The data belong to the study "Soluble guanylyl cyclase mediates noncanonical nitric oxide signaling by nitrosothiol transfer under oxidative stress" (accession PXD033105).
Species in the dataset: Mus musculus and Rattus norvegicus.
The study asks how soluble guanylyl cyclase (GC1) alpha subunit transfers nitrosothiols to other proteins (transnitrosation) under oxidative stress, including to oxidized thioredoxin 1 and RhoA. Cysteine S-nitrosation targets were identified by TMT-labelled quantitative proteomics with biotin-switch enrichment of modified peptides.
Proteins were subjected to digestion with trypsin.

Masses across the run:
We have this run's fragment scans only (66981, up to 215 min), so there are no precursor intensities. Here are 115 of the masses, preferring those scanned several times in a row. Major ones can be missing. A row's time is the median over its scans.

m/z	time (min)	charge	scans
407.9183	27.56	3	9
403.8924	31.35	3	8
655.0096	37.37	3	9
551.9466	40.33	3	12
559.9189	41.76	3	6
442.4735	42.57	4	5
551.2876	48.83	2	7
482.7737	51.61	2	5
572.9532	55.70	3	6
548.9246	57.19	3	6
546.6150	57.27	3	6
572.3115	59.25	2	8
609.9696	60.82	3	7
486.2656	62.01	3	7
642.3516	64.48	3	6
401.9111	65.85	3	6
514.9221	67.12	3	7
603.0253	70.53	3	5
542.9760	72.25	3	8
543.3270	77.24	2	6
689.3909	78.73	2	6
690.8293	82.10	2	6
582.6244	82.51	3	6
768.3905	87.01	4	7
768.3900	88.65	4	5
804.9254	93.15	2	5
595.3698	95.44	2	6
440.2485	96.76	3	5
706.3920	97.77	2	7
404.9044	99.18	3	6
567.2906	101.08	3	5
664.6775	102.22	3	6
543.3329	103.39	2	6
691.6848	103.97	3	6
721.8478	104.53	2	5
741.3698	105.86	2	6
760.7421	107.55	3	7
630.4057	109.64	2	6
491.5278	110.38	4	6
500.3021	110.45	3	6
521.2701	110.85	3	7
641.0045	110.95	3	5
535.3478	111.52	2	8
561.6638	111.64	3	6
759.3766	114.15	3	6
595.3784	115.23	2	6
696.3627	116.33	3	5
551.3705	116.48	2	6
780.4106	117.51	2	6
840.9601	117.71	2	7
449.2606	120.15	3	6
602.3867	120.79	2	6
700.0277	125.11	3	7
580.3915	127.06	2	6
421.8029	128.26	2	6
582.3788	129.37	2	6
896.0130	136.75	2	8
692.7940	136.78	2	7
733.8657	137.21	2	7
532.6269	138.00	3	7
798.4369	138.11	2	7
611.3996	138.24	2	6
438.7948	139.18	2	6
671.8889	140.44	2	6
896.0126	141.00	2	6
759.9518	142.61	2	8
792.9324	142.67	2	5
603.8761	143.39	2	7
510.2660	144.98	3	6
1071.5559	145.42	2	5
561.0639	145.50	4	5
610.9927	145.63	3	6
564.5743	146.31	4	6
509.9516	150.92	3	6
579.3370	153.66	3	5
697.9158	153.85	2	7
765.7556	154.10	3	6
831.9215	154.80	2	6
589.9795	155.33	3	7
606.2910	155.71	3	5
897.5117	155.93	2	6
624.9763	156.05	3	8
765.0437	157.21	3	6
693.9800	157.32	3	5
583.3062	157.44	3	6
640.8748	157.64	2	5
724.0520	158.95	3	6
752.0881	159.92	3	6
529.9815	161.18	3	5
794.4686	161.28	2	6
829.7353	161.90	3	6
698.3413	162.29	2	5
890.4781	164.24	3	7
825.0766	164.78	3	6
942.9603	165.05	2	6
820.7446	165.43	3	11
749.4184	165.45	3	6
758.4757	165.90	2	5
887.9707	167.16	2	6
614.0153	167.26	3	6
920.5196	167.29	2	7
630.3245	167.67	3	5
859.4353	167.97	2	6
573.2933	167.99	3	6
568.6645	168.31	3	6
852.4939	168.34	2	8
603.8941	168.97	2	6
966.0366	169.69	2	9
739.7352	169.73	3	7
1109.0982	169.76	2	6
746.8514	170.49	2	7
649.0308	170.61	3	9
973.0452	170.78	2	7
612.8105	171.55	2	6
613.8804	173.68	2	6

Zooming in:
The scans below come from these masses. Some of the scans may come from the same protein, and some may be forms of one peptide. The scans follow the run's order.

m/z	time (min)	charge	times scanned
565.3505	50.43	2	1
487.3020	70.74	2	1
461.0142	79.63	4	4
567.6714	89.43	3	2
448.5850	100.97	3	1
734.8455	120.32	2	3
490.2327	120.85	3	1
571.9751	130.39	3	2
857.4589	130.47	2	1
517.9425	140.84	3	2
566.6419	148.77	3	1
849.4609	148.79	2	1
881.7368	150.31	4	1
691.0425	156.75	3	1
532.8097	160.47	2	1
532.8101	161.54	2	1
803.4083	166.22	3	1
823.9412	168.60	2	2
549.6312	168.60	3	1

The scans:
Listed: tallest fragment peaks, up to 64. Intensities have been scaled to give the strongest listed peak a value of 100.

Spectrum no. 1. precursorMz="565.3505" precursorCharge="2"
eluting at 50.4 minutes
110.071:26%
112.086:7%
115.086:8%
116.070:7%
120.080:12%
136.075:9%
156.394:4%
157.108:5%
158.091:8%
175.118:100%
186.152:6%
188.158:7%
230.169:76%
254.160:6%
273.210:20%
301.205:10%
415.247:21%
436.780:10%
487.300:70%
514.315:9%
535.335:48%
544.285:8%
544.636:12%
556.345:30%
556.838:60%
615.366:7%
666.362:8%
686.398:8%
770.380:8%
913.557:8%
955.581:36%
Hits:
- [+229.1629]-ANVTAIRR | 0.98
Matched peaks: 175.118 (y(1)) | 301.205 (b(1)) | 415.247 (b(2)) | 514.315 (b(3)) | 615.366 (b(4)) | 686.398 (b(5)) | 955.581 (b(7)) | 157.108 (y(1)-18) | 158.091 (y(1)-17) | 273.210 (a(1)) | 556.345 (precursor-18^2) | 556.838 (precursor-17^2) | 112.086 (imm(R-17)) | 230.169 (cleaved tag)

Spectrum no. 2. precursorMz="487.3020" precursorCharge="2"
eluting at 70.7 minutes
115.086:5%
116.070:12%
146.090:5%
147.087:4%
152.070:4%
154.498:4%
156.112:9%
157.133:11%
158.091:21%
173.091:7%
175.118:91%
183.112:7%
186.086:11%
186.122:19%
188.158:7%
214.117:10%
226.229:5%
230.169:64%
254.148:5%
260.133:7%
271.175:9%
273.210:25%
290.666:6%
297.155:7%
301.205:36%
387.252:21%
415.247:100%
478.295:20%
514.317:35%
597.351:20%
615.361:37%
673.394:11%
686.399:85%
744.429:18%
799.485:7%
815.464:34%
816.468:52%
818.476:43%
Relative to scan 1, the neutral mass is about 156.10 Da lighter. The peaks in common include that scan's b(1), b(2), b(3), b(4), b(5) and y(1). Moved by the same mass: that scan's b(7) to 799.485 (b(6) here).
Hits:
- [+229.1629]-ANVTAIR | 0.98
Matched peaks: 175.118 (y(1)) | 673.394 (y(6)) | 301.205 (b(1)) | 415.247 (b(2)) | 514.317 (b(3)) | 615.361 (b(4)) | 686.399 (b(5)) | 799.485 (b(6)) | 158.091 (y(1)-17) | 271.175 (y(2)-17) | 597.351 (b(4)-18) | 273.210 (a(1)) | 387.252 (a(2)) | 478.295 (precursor-18^2) | 173.091 (TA internal) | 186.122 (NV-28 internal) | 214.117 (NV internal) | 230.169 (cleaved tag)

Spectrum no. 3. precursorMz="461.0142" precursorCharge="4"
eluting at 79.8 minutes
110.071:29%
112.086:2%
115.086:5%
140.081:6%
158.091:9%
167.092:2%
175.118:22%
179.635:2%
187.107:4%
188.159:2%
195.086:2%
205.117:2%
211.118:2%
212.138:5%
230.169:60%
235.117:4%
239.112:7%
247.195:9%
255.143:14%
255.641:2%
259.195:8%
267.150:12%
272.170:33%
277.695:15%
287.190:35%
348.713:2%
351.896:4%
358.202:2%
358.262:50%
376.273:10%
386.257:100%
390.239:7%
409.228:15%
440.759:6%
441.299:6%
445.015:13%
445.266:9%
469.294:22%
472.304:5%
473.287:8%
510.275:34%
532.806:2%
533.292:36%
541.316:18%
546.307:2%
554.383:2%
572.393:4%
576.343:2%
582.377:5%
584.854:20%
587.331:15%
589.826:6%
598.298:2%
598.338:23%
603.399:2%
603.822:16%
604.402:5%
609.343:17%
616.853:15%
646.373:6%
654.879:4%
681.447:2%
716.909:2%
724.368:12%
Hits:
- [+229.1629]-GVM[+15.9949]INK[+229.1629]DVTHPR | 0.99
Matched peaks: 175.118 (y(1)) | 272.170 (y(2)) | 409.228 (y(3)) | 205.117 (y(3)^2) | 510.275 (y(4)) | 255.641 (y(4)^2) | 609.343 (y(5)) | 724.368 (y(6)) | 541.316 (y(7)^2) | 598.338 (y(8)^2) | 654.879 (y(9)^2) | 287.190 (b(1)) | 386.257 (b(2)) | 533.292 (b(3)) | 646.373 (b(4)) | 616.853 (b(7)^2) | 716.909 (b(9)^2) | 158.091 (y(1)-17) | 255.143 (y(2)-17) | 532.806 (y(7)-17^2) | 589.826 (y(8)-17^2) | 469.294 (b(3)-64) | 582.377 (b(4)-64) | 259.195 (a(1)) | 358.262 (a(2)) | 445.015 (precursor-64^4) | 211.118 (TH-28 internal) | 235.117 (HP internal) | 239.112 (TH internal) | 472.304 (NK[+229.1629] internal) | 473.287 (K[+229.1629]D internal) | 587.331 (NK[+229.1629]D internal) | 110.071 (imm(H)) | 112.086 (imm(R-17)) | 230.169 (cleaved tag) | 445.266 (precursor-64^4 iso1)

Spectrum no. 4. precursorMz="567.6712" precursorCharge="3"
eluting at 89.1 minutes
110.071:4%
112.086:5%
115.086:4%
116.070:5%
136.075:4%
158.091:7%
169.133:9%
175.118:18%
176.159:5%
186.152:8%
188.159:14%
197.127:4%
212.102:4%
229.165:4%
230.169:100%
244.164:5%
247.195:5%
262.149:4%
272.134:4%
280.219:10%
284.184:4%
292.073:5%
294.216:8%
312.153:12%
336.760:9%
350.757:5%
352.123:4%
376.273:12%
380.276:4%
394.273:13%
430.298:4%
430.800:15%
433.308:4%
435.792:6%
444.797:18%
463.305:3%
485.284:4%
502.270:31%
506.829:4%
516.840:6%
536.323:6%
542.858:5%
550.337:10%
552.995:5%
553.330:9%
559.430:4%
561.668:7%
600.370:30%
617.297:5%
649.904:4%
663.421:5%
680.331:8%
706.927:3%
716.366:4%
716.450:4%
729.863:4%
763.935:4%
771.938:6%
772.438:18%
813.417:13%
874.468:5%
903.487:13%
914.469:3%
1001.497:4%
Hits:
- [+229.1629]-K[+229.1629]ISTPVDVNNR | 0.99
Matched peaks: 175.118 (y(1)) | 502.270 (y(4)) | 617.297 (y(5)) | 716.366 (y(6)) | 813.417 (y(7)) | 914.469 (y(8)) | 1001.497 (y(9)) | 294.216 (b(1)^2) | 350.757 (b(2)^2) | 394.273 (b(3)^2) | 444.797 (b(4)^2) | 542.858 (b(6)^2) | 600.370 (b(7)^2) | 649.904 (b(8)^2) | 706.927 (b(9)^2) | 158.091 (y(1)-17) | 272.134 (y(2)-17) | 435.792 (b(4)-18^2) | 559.430 (a(1)) | 561.668 (precursor-18^3) | 312.153 (PVD internal) | 112.086 (imm(R-17)) | 230.169 (cleaved tag)

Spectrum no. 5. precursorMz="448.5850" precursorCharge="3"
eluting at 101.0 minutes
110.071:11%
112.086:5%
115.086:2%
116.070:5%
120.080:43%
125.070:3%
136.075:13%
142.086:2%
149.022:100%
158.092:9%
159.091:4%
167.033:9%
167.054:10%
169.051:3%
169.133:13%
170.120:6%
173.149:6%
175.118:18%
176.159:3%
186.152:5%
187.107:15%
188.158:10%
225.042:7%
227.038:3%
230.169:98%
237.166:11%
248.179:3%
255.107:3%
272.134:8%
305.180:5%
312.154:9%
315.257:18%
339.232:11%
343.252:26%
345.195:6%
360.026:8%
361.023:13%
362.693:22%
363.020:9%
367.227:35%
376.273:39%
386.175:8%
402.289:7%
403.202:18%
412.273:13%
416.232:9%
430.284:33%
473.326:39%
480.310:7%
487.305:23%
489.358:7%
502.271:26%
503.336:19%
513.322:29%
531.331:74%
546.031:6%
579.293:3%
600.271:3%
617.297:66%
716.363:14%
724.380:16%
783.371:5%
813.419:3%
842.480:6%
Against scan 4, the neutral mass is about 357.26 Da lighter. Recurring here: that scan's y(1), y(4), y(5), y(6) and y(7).
Hits:
- [+229.1629]-ISTPVDVNNR | 0.99
Matched peaks: 175.118 (y(1)) | 403.202 (y(3)) | 502.271 (y(4)) | 617.297 (y(5)) | 716.363 (y(6)) | 813.419 (y(7)) | 343.252 (b(1)) | 430.284 (b(2)) | 531.331 (b(3)) | 842.480 (b(6)) | 158.092 (y(1)-17) | 272.134 (y(2)-17) | 386.175 (y(3)-17) | 600.271 (y(5)-17) | 412.273 (b(2)-18) | 513.322 (b(3)-18) | 315.257 (a(1)) | 402.289 (a(2)) | 503.336 (a(3)) | 312.154 (PVD internal) | 112.086 (imm(R-17)) | 230.169 (cleaved tag)

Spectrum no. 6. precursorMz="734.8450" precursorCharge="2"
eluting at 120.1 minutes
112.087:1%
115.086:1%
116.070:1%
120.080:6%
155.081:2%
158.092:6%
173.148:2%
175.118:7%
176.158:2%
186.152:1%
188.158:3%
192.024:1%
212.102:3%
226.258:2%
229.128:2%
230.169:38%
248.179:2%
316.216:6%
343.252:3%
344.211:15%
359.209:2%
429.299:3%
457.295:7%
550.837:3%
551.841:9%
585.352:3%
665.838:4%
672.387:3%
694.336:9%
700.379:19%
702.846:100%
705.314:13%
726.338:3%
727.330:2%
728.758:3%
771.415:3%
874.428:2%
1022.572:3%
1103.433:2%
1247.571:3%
Hits:
- [+229.1629]-NLQDAM[+15.9949]QVC[+45.9877]R | 0.99
Matched peaks: 175.118 (y(1)) | 344.211 (b(1)) | 457.295 (b(2)) | 585.352 (b(3)) | 700.379 (b(4)) | 771.415 (b(5)) | 158.092 (y(1)-17) | 705.314 (y(6)-64) | 316.216 (a(1)) | 429.299 (a(2)) | 672.387 (a(4)) | 702.846 (precursor-64^2) | 726.338 (precursor-17^2) | 112.087 (imm(R-17)) | 230.169 (cleaved tag)

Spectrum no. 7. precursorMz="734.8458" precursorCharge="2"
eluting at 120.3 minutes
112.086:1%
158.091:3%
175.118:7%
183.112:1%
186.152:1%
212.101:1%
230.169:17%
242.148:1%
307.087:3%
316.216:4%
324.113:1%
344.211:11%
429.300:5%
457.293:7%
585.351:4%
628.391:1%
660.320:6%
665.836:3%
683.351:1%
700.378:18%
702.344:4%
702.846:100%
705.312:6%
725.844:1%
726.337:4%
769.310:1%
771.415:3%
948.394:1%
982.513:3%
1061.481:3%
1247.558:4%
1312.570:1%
The same precursor as scan 6 and at about the same time. The peaks in common include scan 6's b(1), b(2), b(3), b(4), b(5) and y(1).
Hits:
- [+229.1629]-NLQDAM[+15.9949]QVC[+45.9877]R | 0.99
Matched peaks: 175.118 (y(1)) | 324.113 (y(2)) | 769.310 (y(6)) | 344.211 (b(1)) | 457.293 (b(2)) | 585.351 (b(3)) | 700.378 (b(4)) | 771.415 (b(5)) | 158.091 (y(1)-17) | 307.087 (y(2)-17) | 705.312 (y(6)-64) | 948.394 (y(8)-64) | 1061.481 (y(9)-64) | 683.351 (b(4)-17) | 982.513 (b(7)-64) | 316.216 (a(1)) | 429.300 (a(2)) | 702.846 (precursor-64^2) | 725.844 (precursor-18^2) | 726.337 (precursor-17^2) | 112.086 (imm(R-17)) | 230.169 (cleaved tag)

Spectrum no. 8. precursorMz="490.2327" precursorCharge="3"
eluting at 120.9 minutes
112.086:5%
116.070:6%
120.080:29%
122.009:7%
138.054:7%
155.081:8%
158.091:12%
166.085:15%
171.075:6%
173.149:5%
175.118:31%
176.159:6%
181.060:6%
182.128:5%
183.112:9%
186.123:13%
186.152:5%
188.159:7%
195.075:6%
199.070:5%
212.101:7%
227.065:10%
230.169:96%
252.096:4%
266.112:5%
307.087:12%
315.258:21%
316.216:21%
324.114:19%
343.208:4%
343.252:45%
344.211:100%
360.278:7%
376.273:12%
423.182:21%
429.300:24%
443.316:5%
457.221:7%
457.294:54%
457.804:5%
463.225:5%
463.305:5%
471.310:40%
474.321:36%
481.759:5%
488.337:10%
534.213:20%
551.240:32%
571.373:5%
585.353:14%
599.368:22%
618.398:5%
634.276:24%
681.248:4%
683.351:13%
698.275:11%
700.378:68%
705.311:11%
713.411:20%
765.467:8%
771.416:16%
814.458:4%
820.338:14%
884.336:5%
Same neutral mass as scan 7, in a different charge state. Shared peaks include that scan's b(1), b(2), b(3), b(4), b(5), y(1) and y(2).
Hits:
- [+229.1629]-NLQDAM[+15.9949]QVC[+45.9877]R | 0.99
Matched peaks: 175.118 (y(1)) | 324.114 (y(2)) | 423.182 (y(3)) | 551.240 (y(4)) | 698.275 (y(5)) | 884.336 (y(7)) | 344.211 (b(1)) | 457.294 (b(2)) | 585.353 (b(3)) | 700.378 (b(4)) | 771.416 (b(5)) | 158.091 (y(1)-17) | 307.087 (y(2)-17) | 534.213 (y(4)-17) | 634.276 (y(5)-64) | 681.248 (y(5)-17) | 705.311 (y(6)-64) | 820.338 (y(7)-64) | 683.351 (b(4)-17) | 316.216 (a(1)) | 429.300 (a(2)) | 112.086 (imm(R-17)) | 230.169 (cleaved tag)

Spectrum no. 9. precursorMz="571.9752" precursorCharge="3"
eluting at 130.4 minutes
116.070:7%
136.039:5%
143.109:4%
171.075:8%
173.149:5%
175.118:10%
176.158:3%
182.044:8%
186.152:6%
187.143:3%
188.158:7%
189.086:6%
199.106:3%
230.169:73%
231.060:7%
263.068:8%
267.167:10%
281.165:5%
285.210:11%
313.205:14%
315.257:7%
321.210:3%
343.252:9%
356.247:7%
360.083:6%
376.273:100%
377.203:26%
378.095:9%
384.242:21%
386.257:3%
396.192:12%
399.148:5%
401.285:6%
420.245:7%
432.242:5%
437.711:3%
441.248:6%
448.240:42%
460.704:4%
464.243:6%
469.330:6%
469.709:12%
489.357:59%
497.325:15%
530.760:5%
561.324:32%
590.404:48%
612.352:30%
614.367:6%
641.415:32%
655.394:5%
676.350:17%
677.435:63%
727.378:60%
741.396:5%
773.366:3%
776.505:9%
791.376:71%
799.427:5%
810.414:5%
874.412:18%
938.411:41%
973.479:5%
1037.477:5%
Hits:
- [+229.1629]-M[+15.9949]ALDDM[+15.9949]VSTLK[+229.1629] | 0.99
Matched peaks: 376.273 (y(1)) | 489.357 (y(2)) | 590.404 (y(3)) | 677.435 (y(4)) | 776.505 (y(5)) | 377.203 (b(1)) | 448.240 (b(2)) | 561.324 (b(3)) | 676.350 (b(4)) | 791.376 (b(5)) | 938.411 (b(6)) | 1037.477 (b(7)) | 384.242 (b(2)-64) | 497.325 (b(3)-64) | 612.352 (b(4)-64) | 727.378 (b(5)-64) | 773.366 (b(5)-18) | 874.412 (b(6)-64) | 973.479 (b(7)-64) | 420.245 (a(2)) | 171.075 (ST-18 internal) | 189.086 (ST internal) | 231.060 (DD internal) | 263.068 (DM[+15.9949] internal) | 378.095 (DDM[+15.9949] internal) | 230.169 (cleaved tag)

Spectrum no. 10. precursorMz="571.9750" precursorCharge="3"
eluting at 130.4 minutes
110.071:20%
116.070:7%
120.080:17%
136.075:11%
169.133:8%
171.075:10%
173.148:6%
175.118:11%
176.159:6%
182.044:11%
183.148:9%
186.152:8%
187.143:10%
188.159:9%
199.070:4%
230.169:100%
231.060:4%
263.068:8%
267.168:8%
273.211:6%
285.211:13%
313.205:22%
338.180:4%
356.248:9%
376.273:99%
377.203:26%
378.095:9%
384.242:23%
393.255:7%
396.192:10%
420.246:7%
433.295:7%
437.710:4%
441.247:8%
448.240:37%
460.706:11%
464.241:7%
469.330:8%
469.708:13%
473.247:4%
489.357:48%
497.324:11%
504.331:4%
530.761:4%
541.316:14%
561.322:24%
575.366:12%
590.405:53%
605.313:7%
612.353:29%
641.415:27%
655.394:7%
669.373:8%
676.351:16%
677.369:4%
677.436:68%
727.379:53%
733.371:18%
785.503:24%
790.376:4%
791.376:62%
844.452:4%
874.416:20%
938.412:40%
Same precursor as scan 9 and at about the same time. Shared peaks include that scan's b(3), b(4), b(5), b(6), y(1), y(2), y(3) and y(4).
Hits:
- [+229.1629]-M[+15.9949]ALDDM[+15.9949]VSTLK[+229.1629] | 0.99
Matched peaks: 376.273 (y(1)) | 489.357 (y(2)) | 590.405 (y(3)) | 677.436 (y(4)) | 377.203 (b(1)) | 448.240 (b(2)) | 561.322 (b(3)) | 676.351 (b(4)) | 791.376 (b(5)) | 938.412 (b(6)) | 384.242 (b(2)-64) | 497.324 (b(3)-64) | 612.353 (b(4)-64) | 727.379 (b(5)-64) | 874.416 (b(6)-64) | 420.246 (a(2)) | 231.060 (DD internal) | 263.068 (DM[+15.9949] internal) | 378.095 (DDM[+15.9949] internal) | 230.169 (cleaved tag)

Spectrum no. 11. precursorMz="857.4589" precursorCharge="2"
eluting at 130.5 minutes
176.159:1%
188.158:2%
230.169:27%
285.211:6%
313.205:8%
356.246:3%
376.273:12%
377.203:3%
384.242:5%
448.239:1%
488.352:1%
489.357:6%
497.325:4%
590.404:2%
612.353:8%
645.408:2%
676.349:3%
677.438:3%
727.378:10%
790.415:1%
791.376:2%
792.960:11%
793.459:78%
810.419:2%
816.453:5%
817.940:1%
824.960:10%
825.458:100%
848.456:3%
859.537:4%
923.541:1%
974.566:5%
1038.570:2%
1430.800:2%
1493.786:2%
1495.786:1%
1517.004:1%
Same neutral mass as scan 10, at another charge and at about the same time. The peaks in common include scan 10's b(1), b(2), b(4), b(5), y(1), y(2), y(3) and y(4).
Hits:
- [+229.1629]-M[+15.9949]ALDDM[+15.9949]VSTLK[+229.1629] | 0.90
Matched peaks: 376.273 (y(1)) | 489.357 (y(2)) | 590.404 (y(3)) | 677.438 (y(4)) | 923.541 (y(6)) | 1038.570 (y(7)) | 377.203 (b(1)) | 448.239 (b(2)) | 676.349 (b(4)) | 791.376 (b(5)) | 859.537 (y(6)-64) | 974.566 (y(7)-64) | 384.242 (b(2)-64) | 497.325 (b(3)-64) | 612.353 (b(4)-64) | 727.378 (b(5)-64) | 825.458 (precursor-64^2) | 848.456 (precursor-18^2) | 230.169 (cleaved tag)

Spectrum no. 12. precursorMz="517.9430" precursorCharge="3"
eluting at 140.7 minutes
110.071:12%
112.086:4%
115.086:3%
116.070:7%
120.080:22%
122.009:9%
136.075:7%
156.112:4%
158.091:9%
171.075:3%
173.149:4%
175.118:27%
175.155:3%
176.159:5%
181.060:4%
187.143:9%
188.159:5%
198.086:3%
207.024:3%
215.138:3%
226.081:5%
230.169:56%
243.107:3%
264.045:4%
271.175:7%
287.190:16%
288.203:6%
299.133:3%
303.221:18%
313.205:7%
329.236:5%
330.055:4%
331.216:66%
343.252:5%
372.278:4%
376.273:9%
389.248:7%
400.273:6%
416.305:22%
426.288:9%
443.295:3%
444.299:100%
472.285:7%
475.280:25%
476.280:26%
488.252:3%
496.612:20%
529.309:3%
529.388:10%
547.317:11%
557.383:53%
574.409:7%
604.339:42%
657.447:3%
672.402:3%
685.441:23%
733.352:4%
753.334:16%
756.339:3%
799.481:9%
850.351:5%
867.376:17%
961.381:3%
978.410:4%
Hits:
- [+229.1629]-TLIQNC[+45.9877]GASTIR | 0.99
Matched peaks: 175.118 (y(1)) | 288.203 (y(2)) | 389.248 (y(3)) | 476.280 (y(4)) | 547.317 (y(5)) | 604.339 (y(6)) | 753.334 (y(7)) | 867.376 (y(8)) | 331.216 (b(1)) | 444.299 (b(2)) | 557.383 (b(3)) | 685.441 (b(4)) | 799.481 (b(5)) | 158.091 (y(1)-17) | 271.175 (y(2)-17) | 529.309 (y(5)-18) | 850.351 (y(8)-17) | 978.410 (y(9)-17) | 426.288 (b(2)-18) | 303.221 (a(1)) | 416.305 (a(2)) | 529.388 (a(3)) | 657.447 (a(4)) | 187.143 (TI-28 internal) | 207.024 (C[+45.9877]G internal) | 215.138 (TI internal) | 243.107 (QN internal) | 264.045 (NC[+45.9877] internal) | 112.086 (imm(R-17)) | 230.169 (cleaved tag)

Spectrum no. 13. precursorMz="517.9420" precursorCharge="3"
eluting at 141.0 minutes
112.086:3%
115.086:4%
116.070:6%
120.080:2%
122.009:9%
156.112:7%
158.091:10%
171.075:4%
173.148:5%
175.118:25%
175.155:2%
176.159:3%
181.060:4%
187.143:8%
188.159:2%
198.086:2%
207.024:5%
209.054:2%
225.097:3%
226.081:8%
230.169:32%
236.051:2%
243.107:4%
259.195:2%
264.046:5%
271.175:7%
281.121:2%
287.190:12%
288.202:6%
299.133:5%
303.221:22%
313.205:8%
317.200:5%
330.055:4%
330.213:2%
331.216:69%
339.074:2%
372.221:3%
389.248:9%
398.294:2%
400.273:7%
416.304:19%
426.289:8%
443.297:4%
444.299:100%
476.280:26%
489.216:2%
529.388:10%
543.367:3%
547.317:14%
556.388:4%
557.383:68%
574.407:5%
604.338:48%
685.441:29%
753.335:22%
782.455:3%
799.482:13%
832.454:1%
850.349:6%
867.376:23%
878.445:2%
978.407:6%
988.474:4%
Same precursor as scan 12 and at about the same time. Recurring here: scan 12's y(1), y(2), y(3), y(4), y(5), y(6), y(7) and y(8).
Hits:
- [+229.1629]-TLIQNC[+45.9877]GASTIR | 0.99
Matched peaks: 175.118 (y(1)) | 288.202 (y(2)) | 389.248 (y(3)) | 476.280 (y(4)) | 547.317 (y(5)) | 604.338 (y(6)) | 753.335 (y(7)) | 867.376 (y(8)) | 331.216 (b(1)) | 444.299 (b(2)) | 557.383 (b(3)) | 685.441 (b(4)) | 799.482 (b(5)) | 158.091 (y(1)-17) | 271.175 (y(2)-17) | 372.221 (y(3)-17) | 850.349 (y(8)-17) | 978.407 (y(9)-17) | 489.216 (y(9)-18^2) | 426.289 (b(2)-18) | 782.455 (b(5)-17) | 988.474 (b(7)-17) | 303.221 (a(1)) | 416.304 (a(2)) | 529.388 (a(3)) | 207.024 (C[+45.9877]G internal) | 236.051 (NC[+45.9877]-28 internal) | 243.107 (QN internal) | 264.046 (NC[+45.9877] internal) | 112.086 (imm(R-17)) | 230.169 (cleaved tag)

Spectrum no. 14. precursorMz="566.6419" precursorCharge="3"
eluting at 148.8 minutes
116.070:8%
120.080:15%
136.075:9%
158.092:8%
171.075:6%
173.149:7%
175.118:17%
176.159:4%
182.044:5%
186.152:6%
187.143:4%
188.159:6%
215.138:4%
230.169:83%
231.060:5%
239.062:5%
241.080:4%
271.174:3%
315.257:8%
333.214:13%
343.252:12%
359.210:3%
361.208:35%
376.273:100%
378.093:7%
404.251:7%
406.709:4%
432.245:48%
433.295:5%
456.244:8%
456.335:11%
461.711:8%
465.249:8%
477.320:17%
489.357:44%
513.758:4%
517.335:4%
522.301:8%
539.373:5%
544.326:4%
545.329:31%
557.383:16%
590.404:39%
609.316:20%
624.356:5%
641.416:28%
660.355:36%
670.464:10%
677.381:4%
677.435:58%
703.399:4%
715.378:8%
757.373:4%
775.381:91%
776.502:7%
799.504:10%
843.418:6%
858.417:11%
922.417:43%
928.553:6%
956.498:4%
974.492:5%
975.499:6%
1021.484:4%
Compared with scan 10, the neutral mass is about 16.00 Da lighter. Recurring here: scan 10's y(1), y(2), y(3) and y(4). Shifted by that mass: that scan's b(1) to 361.208, b(2) to 432.245, b(3) to 545.329, b(4) to 660.355, b(5) to 775.381.
Hits:
- [+229.1629]-MALDDM[+15.9949]VSTLK[+229.1629] | 0.99
Matched peaks: 376.273 (y(1)) | 489.357 (y(2)) | 590.404 (y(3)) | 677.435 (y(4)) | 776.502 (y(5)) | 361.208 (b(1)) | 432.245 (b(2)) | 545.329 (b(3)) | 660.355 (b(4)) | 775.381 (b(5)) | 922.417 (b(6)) | 1021.484 (b(7)) | 757.373 (b(5)-18) | 858.417 (b(6)-64) | 333.214 (a(1)) | 404.251 (a(2)) | 517.335 (a(3)) | 187.143 (TL-28 internal) | 215.138 (TL internal) | 231.060 (DD internal) | 378.093 (DDM[+15.9949] internal) | 230.169 (cleaved tag)

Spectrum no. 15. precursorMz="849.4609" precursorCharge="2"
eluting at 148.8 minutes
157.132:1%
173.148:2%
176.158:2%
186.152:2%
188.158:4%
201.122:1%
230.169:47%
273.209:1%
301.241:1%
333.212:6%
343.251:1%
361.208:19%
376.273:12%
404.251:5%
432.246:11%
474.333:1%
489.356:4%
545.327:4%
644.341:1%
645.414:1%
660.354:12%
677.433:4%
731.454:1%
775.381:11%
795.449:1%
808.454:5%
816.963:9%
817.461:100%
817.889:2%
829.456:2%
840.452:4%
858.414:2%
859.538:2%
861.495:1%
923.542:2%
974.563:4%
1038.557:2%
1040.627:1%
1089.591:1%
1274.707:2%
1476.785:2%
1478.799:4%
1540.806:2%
The same neutral mass as scan 14, in a different charge state and at about the same time. The peaks in common include that scan's b(1), b(2), b(3), b(4), b(5), y(1), y(2) and y(4).
Hits:
- [+229.1629]-MALDDM[+15.9949]VSTLK[+229.1629] | 0.99
Matched peaks: 376.273 (y(1)) | 489.356 (y(2)) | 677.433 (y(4)) | 923.542 (y(6)) | 1038.557 (y(7)) | 361.208 (b(1)) | 432.246 (b(2)) | 545.327 (b(3)) | 660.354 (b(4)) | 775.381 (b(5)) | 859.538 (y(6)-64) | 974.563 (y(7)-64) | 1089.591 (y(8)-64) | 858.414 (b(6)-64) | 333.212 (a(1)) | 404.251 (a(2)) | 817.461 (precursor-64^2) | 840.452 (precursor-18^2) | 230.169 (cleaved tag)

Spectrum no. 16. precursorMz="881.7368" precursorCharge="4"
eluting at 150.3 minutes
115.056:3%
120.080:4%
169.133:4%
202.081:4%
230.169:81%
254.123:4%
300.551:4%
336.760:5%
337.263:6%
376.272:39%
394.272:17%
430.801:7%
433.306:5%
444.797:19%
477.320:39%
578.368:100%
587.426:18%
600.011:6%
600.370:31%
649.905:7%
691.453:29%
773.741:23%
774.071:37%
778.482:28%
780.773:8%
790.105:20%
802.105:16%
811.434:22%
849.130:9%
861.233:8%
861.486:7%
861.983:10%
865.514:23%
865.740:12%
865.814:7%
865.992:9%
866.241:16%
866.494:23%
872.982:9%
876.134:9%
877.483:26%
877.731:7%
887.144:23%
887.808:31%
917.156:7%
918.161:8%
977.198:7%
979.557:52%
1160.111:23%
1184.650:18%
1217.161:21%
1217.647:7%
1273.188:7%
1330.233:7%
Relative to scan 4, the neutral mass is about 1822.93 Da heavier. The peaks in common include that scan's b(3)^2, b(4)^2, b(7)^2 and b(8)^2.
Hits:
- [+229.1629]-K[+229.1629]ISTPVDVNNRDM[+15.9949]M[+15.9949]LNIINSSITTK[+229.1629] | 0.99
Matched peaks: 376.272 (y(1)) | 477.320 (y(2)) | 578.368 (y(3)) | 691.453 (y(4)) | 778.482 (y(5)) | 865.514 (y(6)) | 979.557 (y(7)) | 587.426 (b(1)) | 394.272 (b(3)^2) | 444.797 (b(4)^2) | 600.370 (b(7)^2) | 649.905 (b(8)^2) | 600.011 (b(12)^3) | 1160.111 (b(16)^2) | 773.741 (b(16)^3) | 811.434 (b(17)^3) | 1273.188 (b(18)^2) | 849.130 (b(18)^3) | 887.144 (b(19)^3) | 865.740 (precursor-64^4) | 877.483 (precursor-17^4) | 202.081 (NS internal) | 230.169 (cleaved tag) | 774.071 (b(16)^3 iso1) | 865.992 (precursor-64^4 iso1) | 866.241 (precursor-64^4 iso2) | 866.494 (precursor-64^4 iso3) | 877.731 (precursor-17^4 iso1)

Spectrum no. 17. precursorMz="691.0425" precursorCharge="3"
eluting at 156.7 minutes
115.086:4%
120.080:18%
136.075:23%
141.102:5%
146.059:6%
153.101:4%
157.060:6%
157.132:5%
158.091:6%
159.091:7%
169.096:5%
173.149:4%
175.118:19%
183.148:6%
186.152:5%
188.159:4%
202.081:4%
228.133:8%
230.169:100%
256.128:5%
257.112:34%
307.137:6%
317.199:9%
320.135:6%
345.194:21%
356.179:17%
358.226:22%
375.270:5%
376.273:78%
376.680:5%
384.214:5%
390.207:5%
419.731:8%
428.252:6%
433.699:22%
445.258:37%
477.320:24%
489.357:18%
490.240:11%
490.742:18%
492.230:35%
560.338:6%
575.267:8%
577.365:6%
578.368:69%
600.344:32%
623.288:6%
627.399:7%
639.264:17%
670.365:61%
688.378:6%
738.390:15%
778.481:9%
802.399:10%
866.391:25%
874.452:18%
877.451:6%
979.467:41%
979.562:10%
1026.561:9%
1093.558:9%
Relative to scan 16, the neutral mass is about 1452.81 Da lighter. The peaks in common include scan 16's y(1), y(2), y(3), y(5) and y(7).
Hits:
- [+229.1629]-DM[+15.9949]M[+15.9949]LNIINSSITTK[+229.1629] | 0.99
Matched peaks: 376.273 (y(1)) | 477.320 (y(2)) | 578.368 (y(3)) | 778.481 (y(5)) | 979.562 (y(7)) | 345.194 (b(1)) | 492.230 (b(2)) | 639.264 (b(3)) | 866.391 (b(5)) | 979.467 (b(6)) | 575.267 (b(3)-64) | 317.199 (a(1)) | 230.169 (cleaved tag)

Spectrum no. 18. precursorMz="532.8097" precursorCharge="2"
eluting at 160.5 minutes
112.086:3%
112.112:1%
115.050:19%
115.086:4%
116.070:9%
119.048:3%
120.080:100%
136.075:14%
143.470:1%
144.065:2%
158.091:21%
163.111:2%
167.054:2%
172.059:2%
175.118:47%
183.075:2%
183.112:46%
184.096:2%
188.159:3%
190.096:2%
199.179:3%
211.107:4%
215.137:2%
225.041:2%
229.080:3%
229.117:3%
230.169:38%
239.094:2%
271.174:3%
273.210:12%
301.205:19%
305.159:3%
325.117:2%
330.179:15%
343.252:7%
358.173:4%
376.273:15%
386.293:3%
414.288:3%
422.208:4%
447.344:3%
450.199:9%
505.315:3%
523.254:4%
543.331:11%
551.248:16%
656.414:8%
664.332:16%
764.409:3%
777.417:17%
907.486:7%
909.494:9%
Hits:
- [+229.1629]-AC[+45.9877]TILLR | 0.98
Matched peaks: 175.118 (y(1)) | 764.409 (y(6)) | 301.205 (b(1)) | 450.199 (b(2)) | 551.248 (b(3)) | 664.332 (b(4)) | 777.417 (b(5)) | 158.091 (y(1)-17) | 271.174 (y(2)-17) | 273.210 (a(1)) | 422.208 (a(2)) | 523.254 (a(3)) | 112.086 (imm(R-17)) | 230.169 (cleaved tag)

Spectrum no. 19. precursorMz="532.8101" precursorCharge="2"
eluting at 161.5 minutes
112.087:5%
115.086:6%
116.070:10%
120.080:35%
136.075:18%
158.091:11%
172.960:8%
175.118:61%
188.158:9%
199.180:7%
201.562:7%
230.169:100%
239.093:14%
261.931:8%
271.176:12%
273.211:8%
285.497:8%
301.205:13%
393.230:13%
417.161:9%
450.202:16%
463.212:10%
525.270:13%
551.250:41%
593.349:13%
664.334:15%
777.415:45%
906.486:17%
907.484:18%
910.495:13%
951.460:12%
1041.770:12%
Same precursor as scan 18. Shared peaks include scan 18's b(1), b(2), b(3), b(4), b(5) and y(1).
Hits:
- [+229.1629]-AC[+45.9877]TILLR | 0.99
Matched peaks: 175.118 (y(1)) | 301.205 (b(1)) | 450.202 (b(2)) | 551.250 (b(3)) | 664.334 (b(4)) | 777.415 (b(5)) | 158.091 (y(1)-17) | 271.176 (y(2)-17) | 273.211 (a(1)) | 112.087 (imm(R-17)) | 230.169 (cleaved tag)

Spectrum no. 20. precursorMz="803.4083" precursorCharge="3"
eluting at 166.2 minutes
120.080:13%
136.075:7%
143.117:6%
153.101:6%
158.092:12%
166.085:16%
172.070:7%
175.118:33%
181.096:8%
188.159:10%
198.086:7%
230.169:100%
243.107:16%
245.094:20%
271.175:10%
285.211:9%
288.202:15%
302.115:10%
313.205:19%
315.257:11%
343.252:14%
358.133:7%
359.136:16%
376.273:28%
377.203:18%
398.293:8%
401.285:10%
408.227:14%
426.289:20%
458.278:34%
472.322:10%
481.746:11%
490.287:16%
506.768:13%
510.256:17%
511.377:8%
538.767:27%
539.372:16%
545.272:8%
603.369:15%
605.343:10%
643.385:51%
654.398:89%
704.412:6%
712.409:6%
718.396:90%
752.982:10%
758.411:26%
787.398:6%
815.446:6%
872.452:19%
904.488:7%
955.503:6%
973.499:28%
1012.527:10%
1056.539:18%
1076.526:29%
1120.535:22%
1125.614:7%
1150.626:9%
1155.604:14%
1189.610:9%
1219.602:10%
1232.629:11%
Hits:
- [+229.1629]-M[+31.9898]LLDPMGGIVM[+15.9949]TNDGNAILR | 0.55
- [+229.1629]-MLLDPM[+31.9898]GGIVM[+15.9949]TNDGNAILR | 0.30
Matched peaks for the first candidate: 175.118 (y(1)) | 288.202 (y(2)) | 401.285 (y(3)) | 472.322 (y(4)) | 643.385 (y(6)) | 758.411 (y(7)) | 872.452 (y(8)) | 973.499 (y(9)) | 1120.535 (y(10)) | 1219.602 (y(11)) | 1076.526 (b(8)) | 1189.610 (b(9)) | 158.092 (y(1)-17) | 271.175 (y(2)-17) | 1056.539 (y(10)-64) | 1155.604 (y(11)-64) | 243.107 (GNA internal) | 358.133 (DGNA internal) | 230.169 (cleaved tag)

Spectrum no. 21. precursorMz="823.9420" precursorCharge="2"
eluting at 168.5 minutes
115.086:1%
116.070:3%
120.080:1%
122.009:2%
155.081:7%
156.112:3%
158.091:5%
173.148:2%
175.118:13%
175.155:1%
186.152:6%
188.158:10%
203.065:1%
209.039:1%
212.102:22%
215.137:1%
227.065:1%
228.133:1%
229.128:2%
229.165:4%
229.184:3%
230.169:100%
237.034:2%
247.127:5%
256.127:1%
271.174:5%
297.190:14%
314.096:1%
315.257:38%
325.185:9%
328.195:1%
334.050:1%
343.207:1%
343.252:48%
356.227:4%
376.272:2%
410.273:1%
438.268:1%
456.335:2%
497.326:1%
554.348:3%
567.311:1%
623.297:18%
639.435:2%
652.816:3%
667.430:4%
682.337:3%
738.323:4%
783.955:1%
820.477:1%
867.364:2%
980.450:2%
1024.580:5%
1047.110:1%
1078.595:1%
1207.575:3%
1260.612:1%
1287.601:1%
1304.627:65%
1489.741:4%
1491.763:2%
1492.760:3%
Hits:
- [+229.1629]-IPGGIIEDSC[+45.9877]VLR | 0.99
Matched peaks: 175.118 (y(1)) | 623.297 (y(5)) | 738.323 (y(6)) | 867.364 (y(7)) | 980.450 (y(8)) | 1207.575 (y(11)) | 1304.627 (y(12)) | 652.816 (y(12)^2) | 343.252 (b(1)) | 497.326 (b(3)) | 554.348 (b(4)) | 667.430 (b(5)) | 1024.580 (b(8)) | 1260.612 (b(10)) | 158.091 (y(1)-17) | 271.174 (y(2)-17) | 1287.601 (y(12)-17) | 315.257 (a(1)) | 639.435 (a(5)) | 155.081 (PG internal) | 203.065 (DS internal) | 209.039 (SC[+45.9877]-28 internal) | 212.102 (PGG internal) | 228.133 (GGI internal) | 237.034 (SC[+45.9877] internal) | 325.185 (PGGI internal) | 438.268 (PGGII internal) | 567.311 (PGGIIE internal) | 230.169 (cleaved tag)

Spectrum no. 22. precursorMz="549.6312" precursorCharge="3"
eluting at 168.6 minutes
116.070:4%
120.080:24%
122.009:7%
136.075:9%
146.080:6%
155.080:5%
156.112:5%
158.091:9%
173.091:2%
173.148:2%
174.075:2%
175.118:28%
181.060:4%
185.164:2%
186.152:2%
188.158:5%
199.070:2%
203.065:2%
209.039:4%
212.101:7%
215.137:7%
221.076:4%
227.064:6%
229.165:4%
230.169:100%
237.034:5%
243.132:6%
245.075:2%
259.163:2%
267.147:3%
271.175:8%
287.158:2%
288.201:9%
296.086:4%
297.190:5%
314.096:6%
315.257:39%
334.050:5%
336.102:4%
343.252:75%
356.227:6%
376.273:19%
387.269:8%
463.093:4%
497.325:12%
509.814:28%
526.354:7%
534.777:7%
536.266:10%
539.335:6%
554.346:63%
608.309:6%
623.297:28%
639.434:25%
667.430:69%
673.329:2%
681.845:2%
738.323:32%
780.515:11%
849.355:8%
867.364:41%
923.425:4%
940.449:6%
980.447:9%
The same neutral mass as scan 21, at another charge and at about the same time. Shared peaks include scan 21's b(3), b(4), b(5), y(1), y(5), y(6), y(7) and y(8).
Hits:
- [+229.1629]-IPGGIIEDSC[+45.9877]VLR | 0.99
Matched peaks: 175.118 (y(1)) | 288.201 (y(2)) | 387.269 (y(3)) | 536.266 (y(4)) | 623.297 (y(5)) | 738.323 (y(6)) | 867.364 (y(7)) | 980.447 (y(8)) | 343.252 (b(1)) | 497.325 (b(3)) | 554.346 (b(4)) | 667.430 (b(5)) | 780.515 (b(6)) | 158.091 (y(1)-17) | 271.175 (y(2)-17) | 849.355 (y(7)-18) | 315.257 (a(1)) | 526.354 (a(4)) | 639.434 (a(5)) | 155.080 (PG internal) | 203.065 (DS internal) | 209.039 (SC[+45.9877]-28 internal) | 212.101 (PGG internal) | 215.137 (IE-28 internal) | 227.064 (ED-18 internal) | 237.034 (SC[+45.9877] internal) | 243.132 (IE internal) | 245.075 (ED internal) | 336.102 (SC[+45.9877]V internal) | 230.169 (cleaved tag)

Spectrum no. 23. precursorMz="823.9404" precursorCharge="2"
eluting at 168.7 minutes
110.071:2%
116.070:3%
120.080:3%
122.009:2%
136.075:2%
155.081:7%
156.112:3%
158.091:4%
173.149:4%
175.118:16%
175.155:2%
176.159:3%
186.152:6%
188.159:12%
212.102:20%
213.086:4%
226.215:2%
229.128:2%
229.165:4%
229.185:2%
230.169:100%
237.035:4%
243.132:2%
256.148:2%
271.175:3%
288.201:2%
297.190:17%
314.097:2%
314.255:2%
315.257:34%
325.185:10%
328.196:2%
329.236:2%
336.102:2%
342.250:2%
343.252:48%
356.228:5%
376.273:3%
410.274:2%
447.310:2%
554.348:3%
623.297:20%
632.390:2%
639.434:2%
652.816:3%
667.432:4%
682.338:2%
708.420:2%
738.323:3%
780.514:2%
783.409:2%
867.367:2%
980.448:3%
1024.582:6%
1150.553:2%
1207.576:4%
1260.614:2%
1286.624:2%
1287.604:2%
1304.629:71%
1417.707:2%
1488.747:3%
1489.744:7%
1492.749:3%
Same precursor as scan 21 and at about the same time. The peaks in common include scan 21's y(1), y(5), y(6), y(7), y(8), y(11), y(12) and y(12)^2.
Hits:
- [+229.1629]-IPGGIIEDSC[+45.9877]VLR | 0.99
Matched peaks: 175.118 (y(1)) | 288.201 (y(2)) | 623.297 (y(5)) | 738.323 (y(6)) | 867.367 (y(7)) | 980.448 (y(8)) | 1150.553 (y(10)) | 1207.576 (y(11)) | 1304.629 (y(12)) | 652.816 (y(12)^2) | 343.252 (b(1)) | 554.348 (b(4)) | 667.432 (b(5)) | 780.514 (b(6)) | 1024.582 (b(8)) | 1260.614 (b(10)) | 158.091 (y(1)-17) | 271.175 (y(2)-17) | 1286.624 (y(12)-18) | 1287.604 (y(12)-17) | 315.257 (a(1)) | 639.434 (a(5)) | 155.081 (PG internal) | 212.102 (PGG internal) | 237.035 (SC[+45.9877] internal) | 243.132 (IE internal) | 325.185 (PGGI internal) | 336.102 (SC[+45.9877]V internal) | 230.169 (cleaved tag)

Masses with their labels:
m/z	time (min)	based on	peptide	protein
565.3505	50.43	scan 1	[+229.1629]-ANVTAIRR	Cct3
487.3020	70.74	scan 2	[+229.1629]-ANVTAIR	Cct3
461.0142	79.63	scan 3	[+229.1629]-GVM[+15.9949]INK[+229.1629]DVTHPR	Cct3
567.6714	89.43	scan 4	[+229.1629]-K[+229.1629]ISTPVDVNNR	Cct3
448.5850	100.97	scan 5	[+229.1629]-ISTPVDVNNR	Cct3
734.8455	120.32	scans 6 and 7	[+229.1629]-NLQDAM[+15.9949]QVC[+45.9877]R	Cct3
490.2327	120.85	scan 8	[+229.1629]-NLQDAM[+15.9949]QVC[+45.9877]R	Cct3
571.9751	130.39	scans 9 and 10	[+229.1629]-M[+15.9949]ALDDM[+15.9949]VSTLK[+229.1629]	Cct3
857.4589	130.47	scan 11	[+229.1629]-M[+15.9949]ALDDM[+15.9949]VSTLK[+229.1629]	Cct3
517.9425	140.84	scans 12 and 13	[+229.1629]-TLIQNC[+45.9877]GASTIR	Cct3
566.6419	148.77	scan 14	[+229.1629]-MALDDM[+15.9949]VSTLK[+229.1629]	Cct3
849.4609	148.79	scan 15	[+229.1629]-MALDDM[+15.9949]VSTLK[+229.1629]	Cct3
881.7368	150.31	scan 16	[+229.1629]-K[+229.1629]ISTPVDVNNRDM[+15.9949]M[+15.9949]LNIINSSITTK[+229.1629]	Cct3
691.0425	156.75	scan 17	[+229.1629]-DM[+15.9949]M[+15.9949]LNIINSSITTK[+229.1629]	Cct3
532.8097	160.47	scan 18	[+229.1629]-AC[+45.9877]TILLR	Cct3
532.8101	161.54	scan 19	[+229.1629]-AC[+45.9877]TILLR	Cct3
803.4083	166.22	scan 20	[+229.1629]-M[+31.9898]LLDPMGGIVM[+15.9949]TNDGNAILR (site uncertain)	Cct3
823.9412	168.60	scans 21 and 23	[+229.1629]-IPGGIIEDSC[+45.9877]VLR	Cct3
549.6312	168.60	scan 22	[+229.1629]-IPGGIIEDSC[+45.9877]VLR	Cct3

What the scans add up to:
- Scans 1, 2, 3, 4, 5, 6, 7, 8, 9, 10, 11, 12, 13, 14, 15, 16, 17, 18, 19, 20, 21, 22 and 23: 13 peptides of T-complex protein 1 subunit gamma (Cct3, Q6P502, Rattus norvegicus). These scans cover residues 49-68, 128-163, 204-228, 307-314, 371-377, 390-399 and 450-461 of its 545 residues.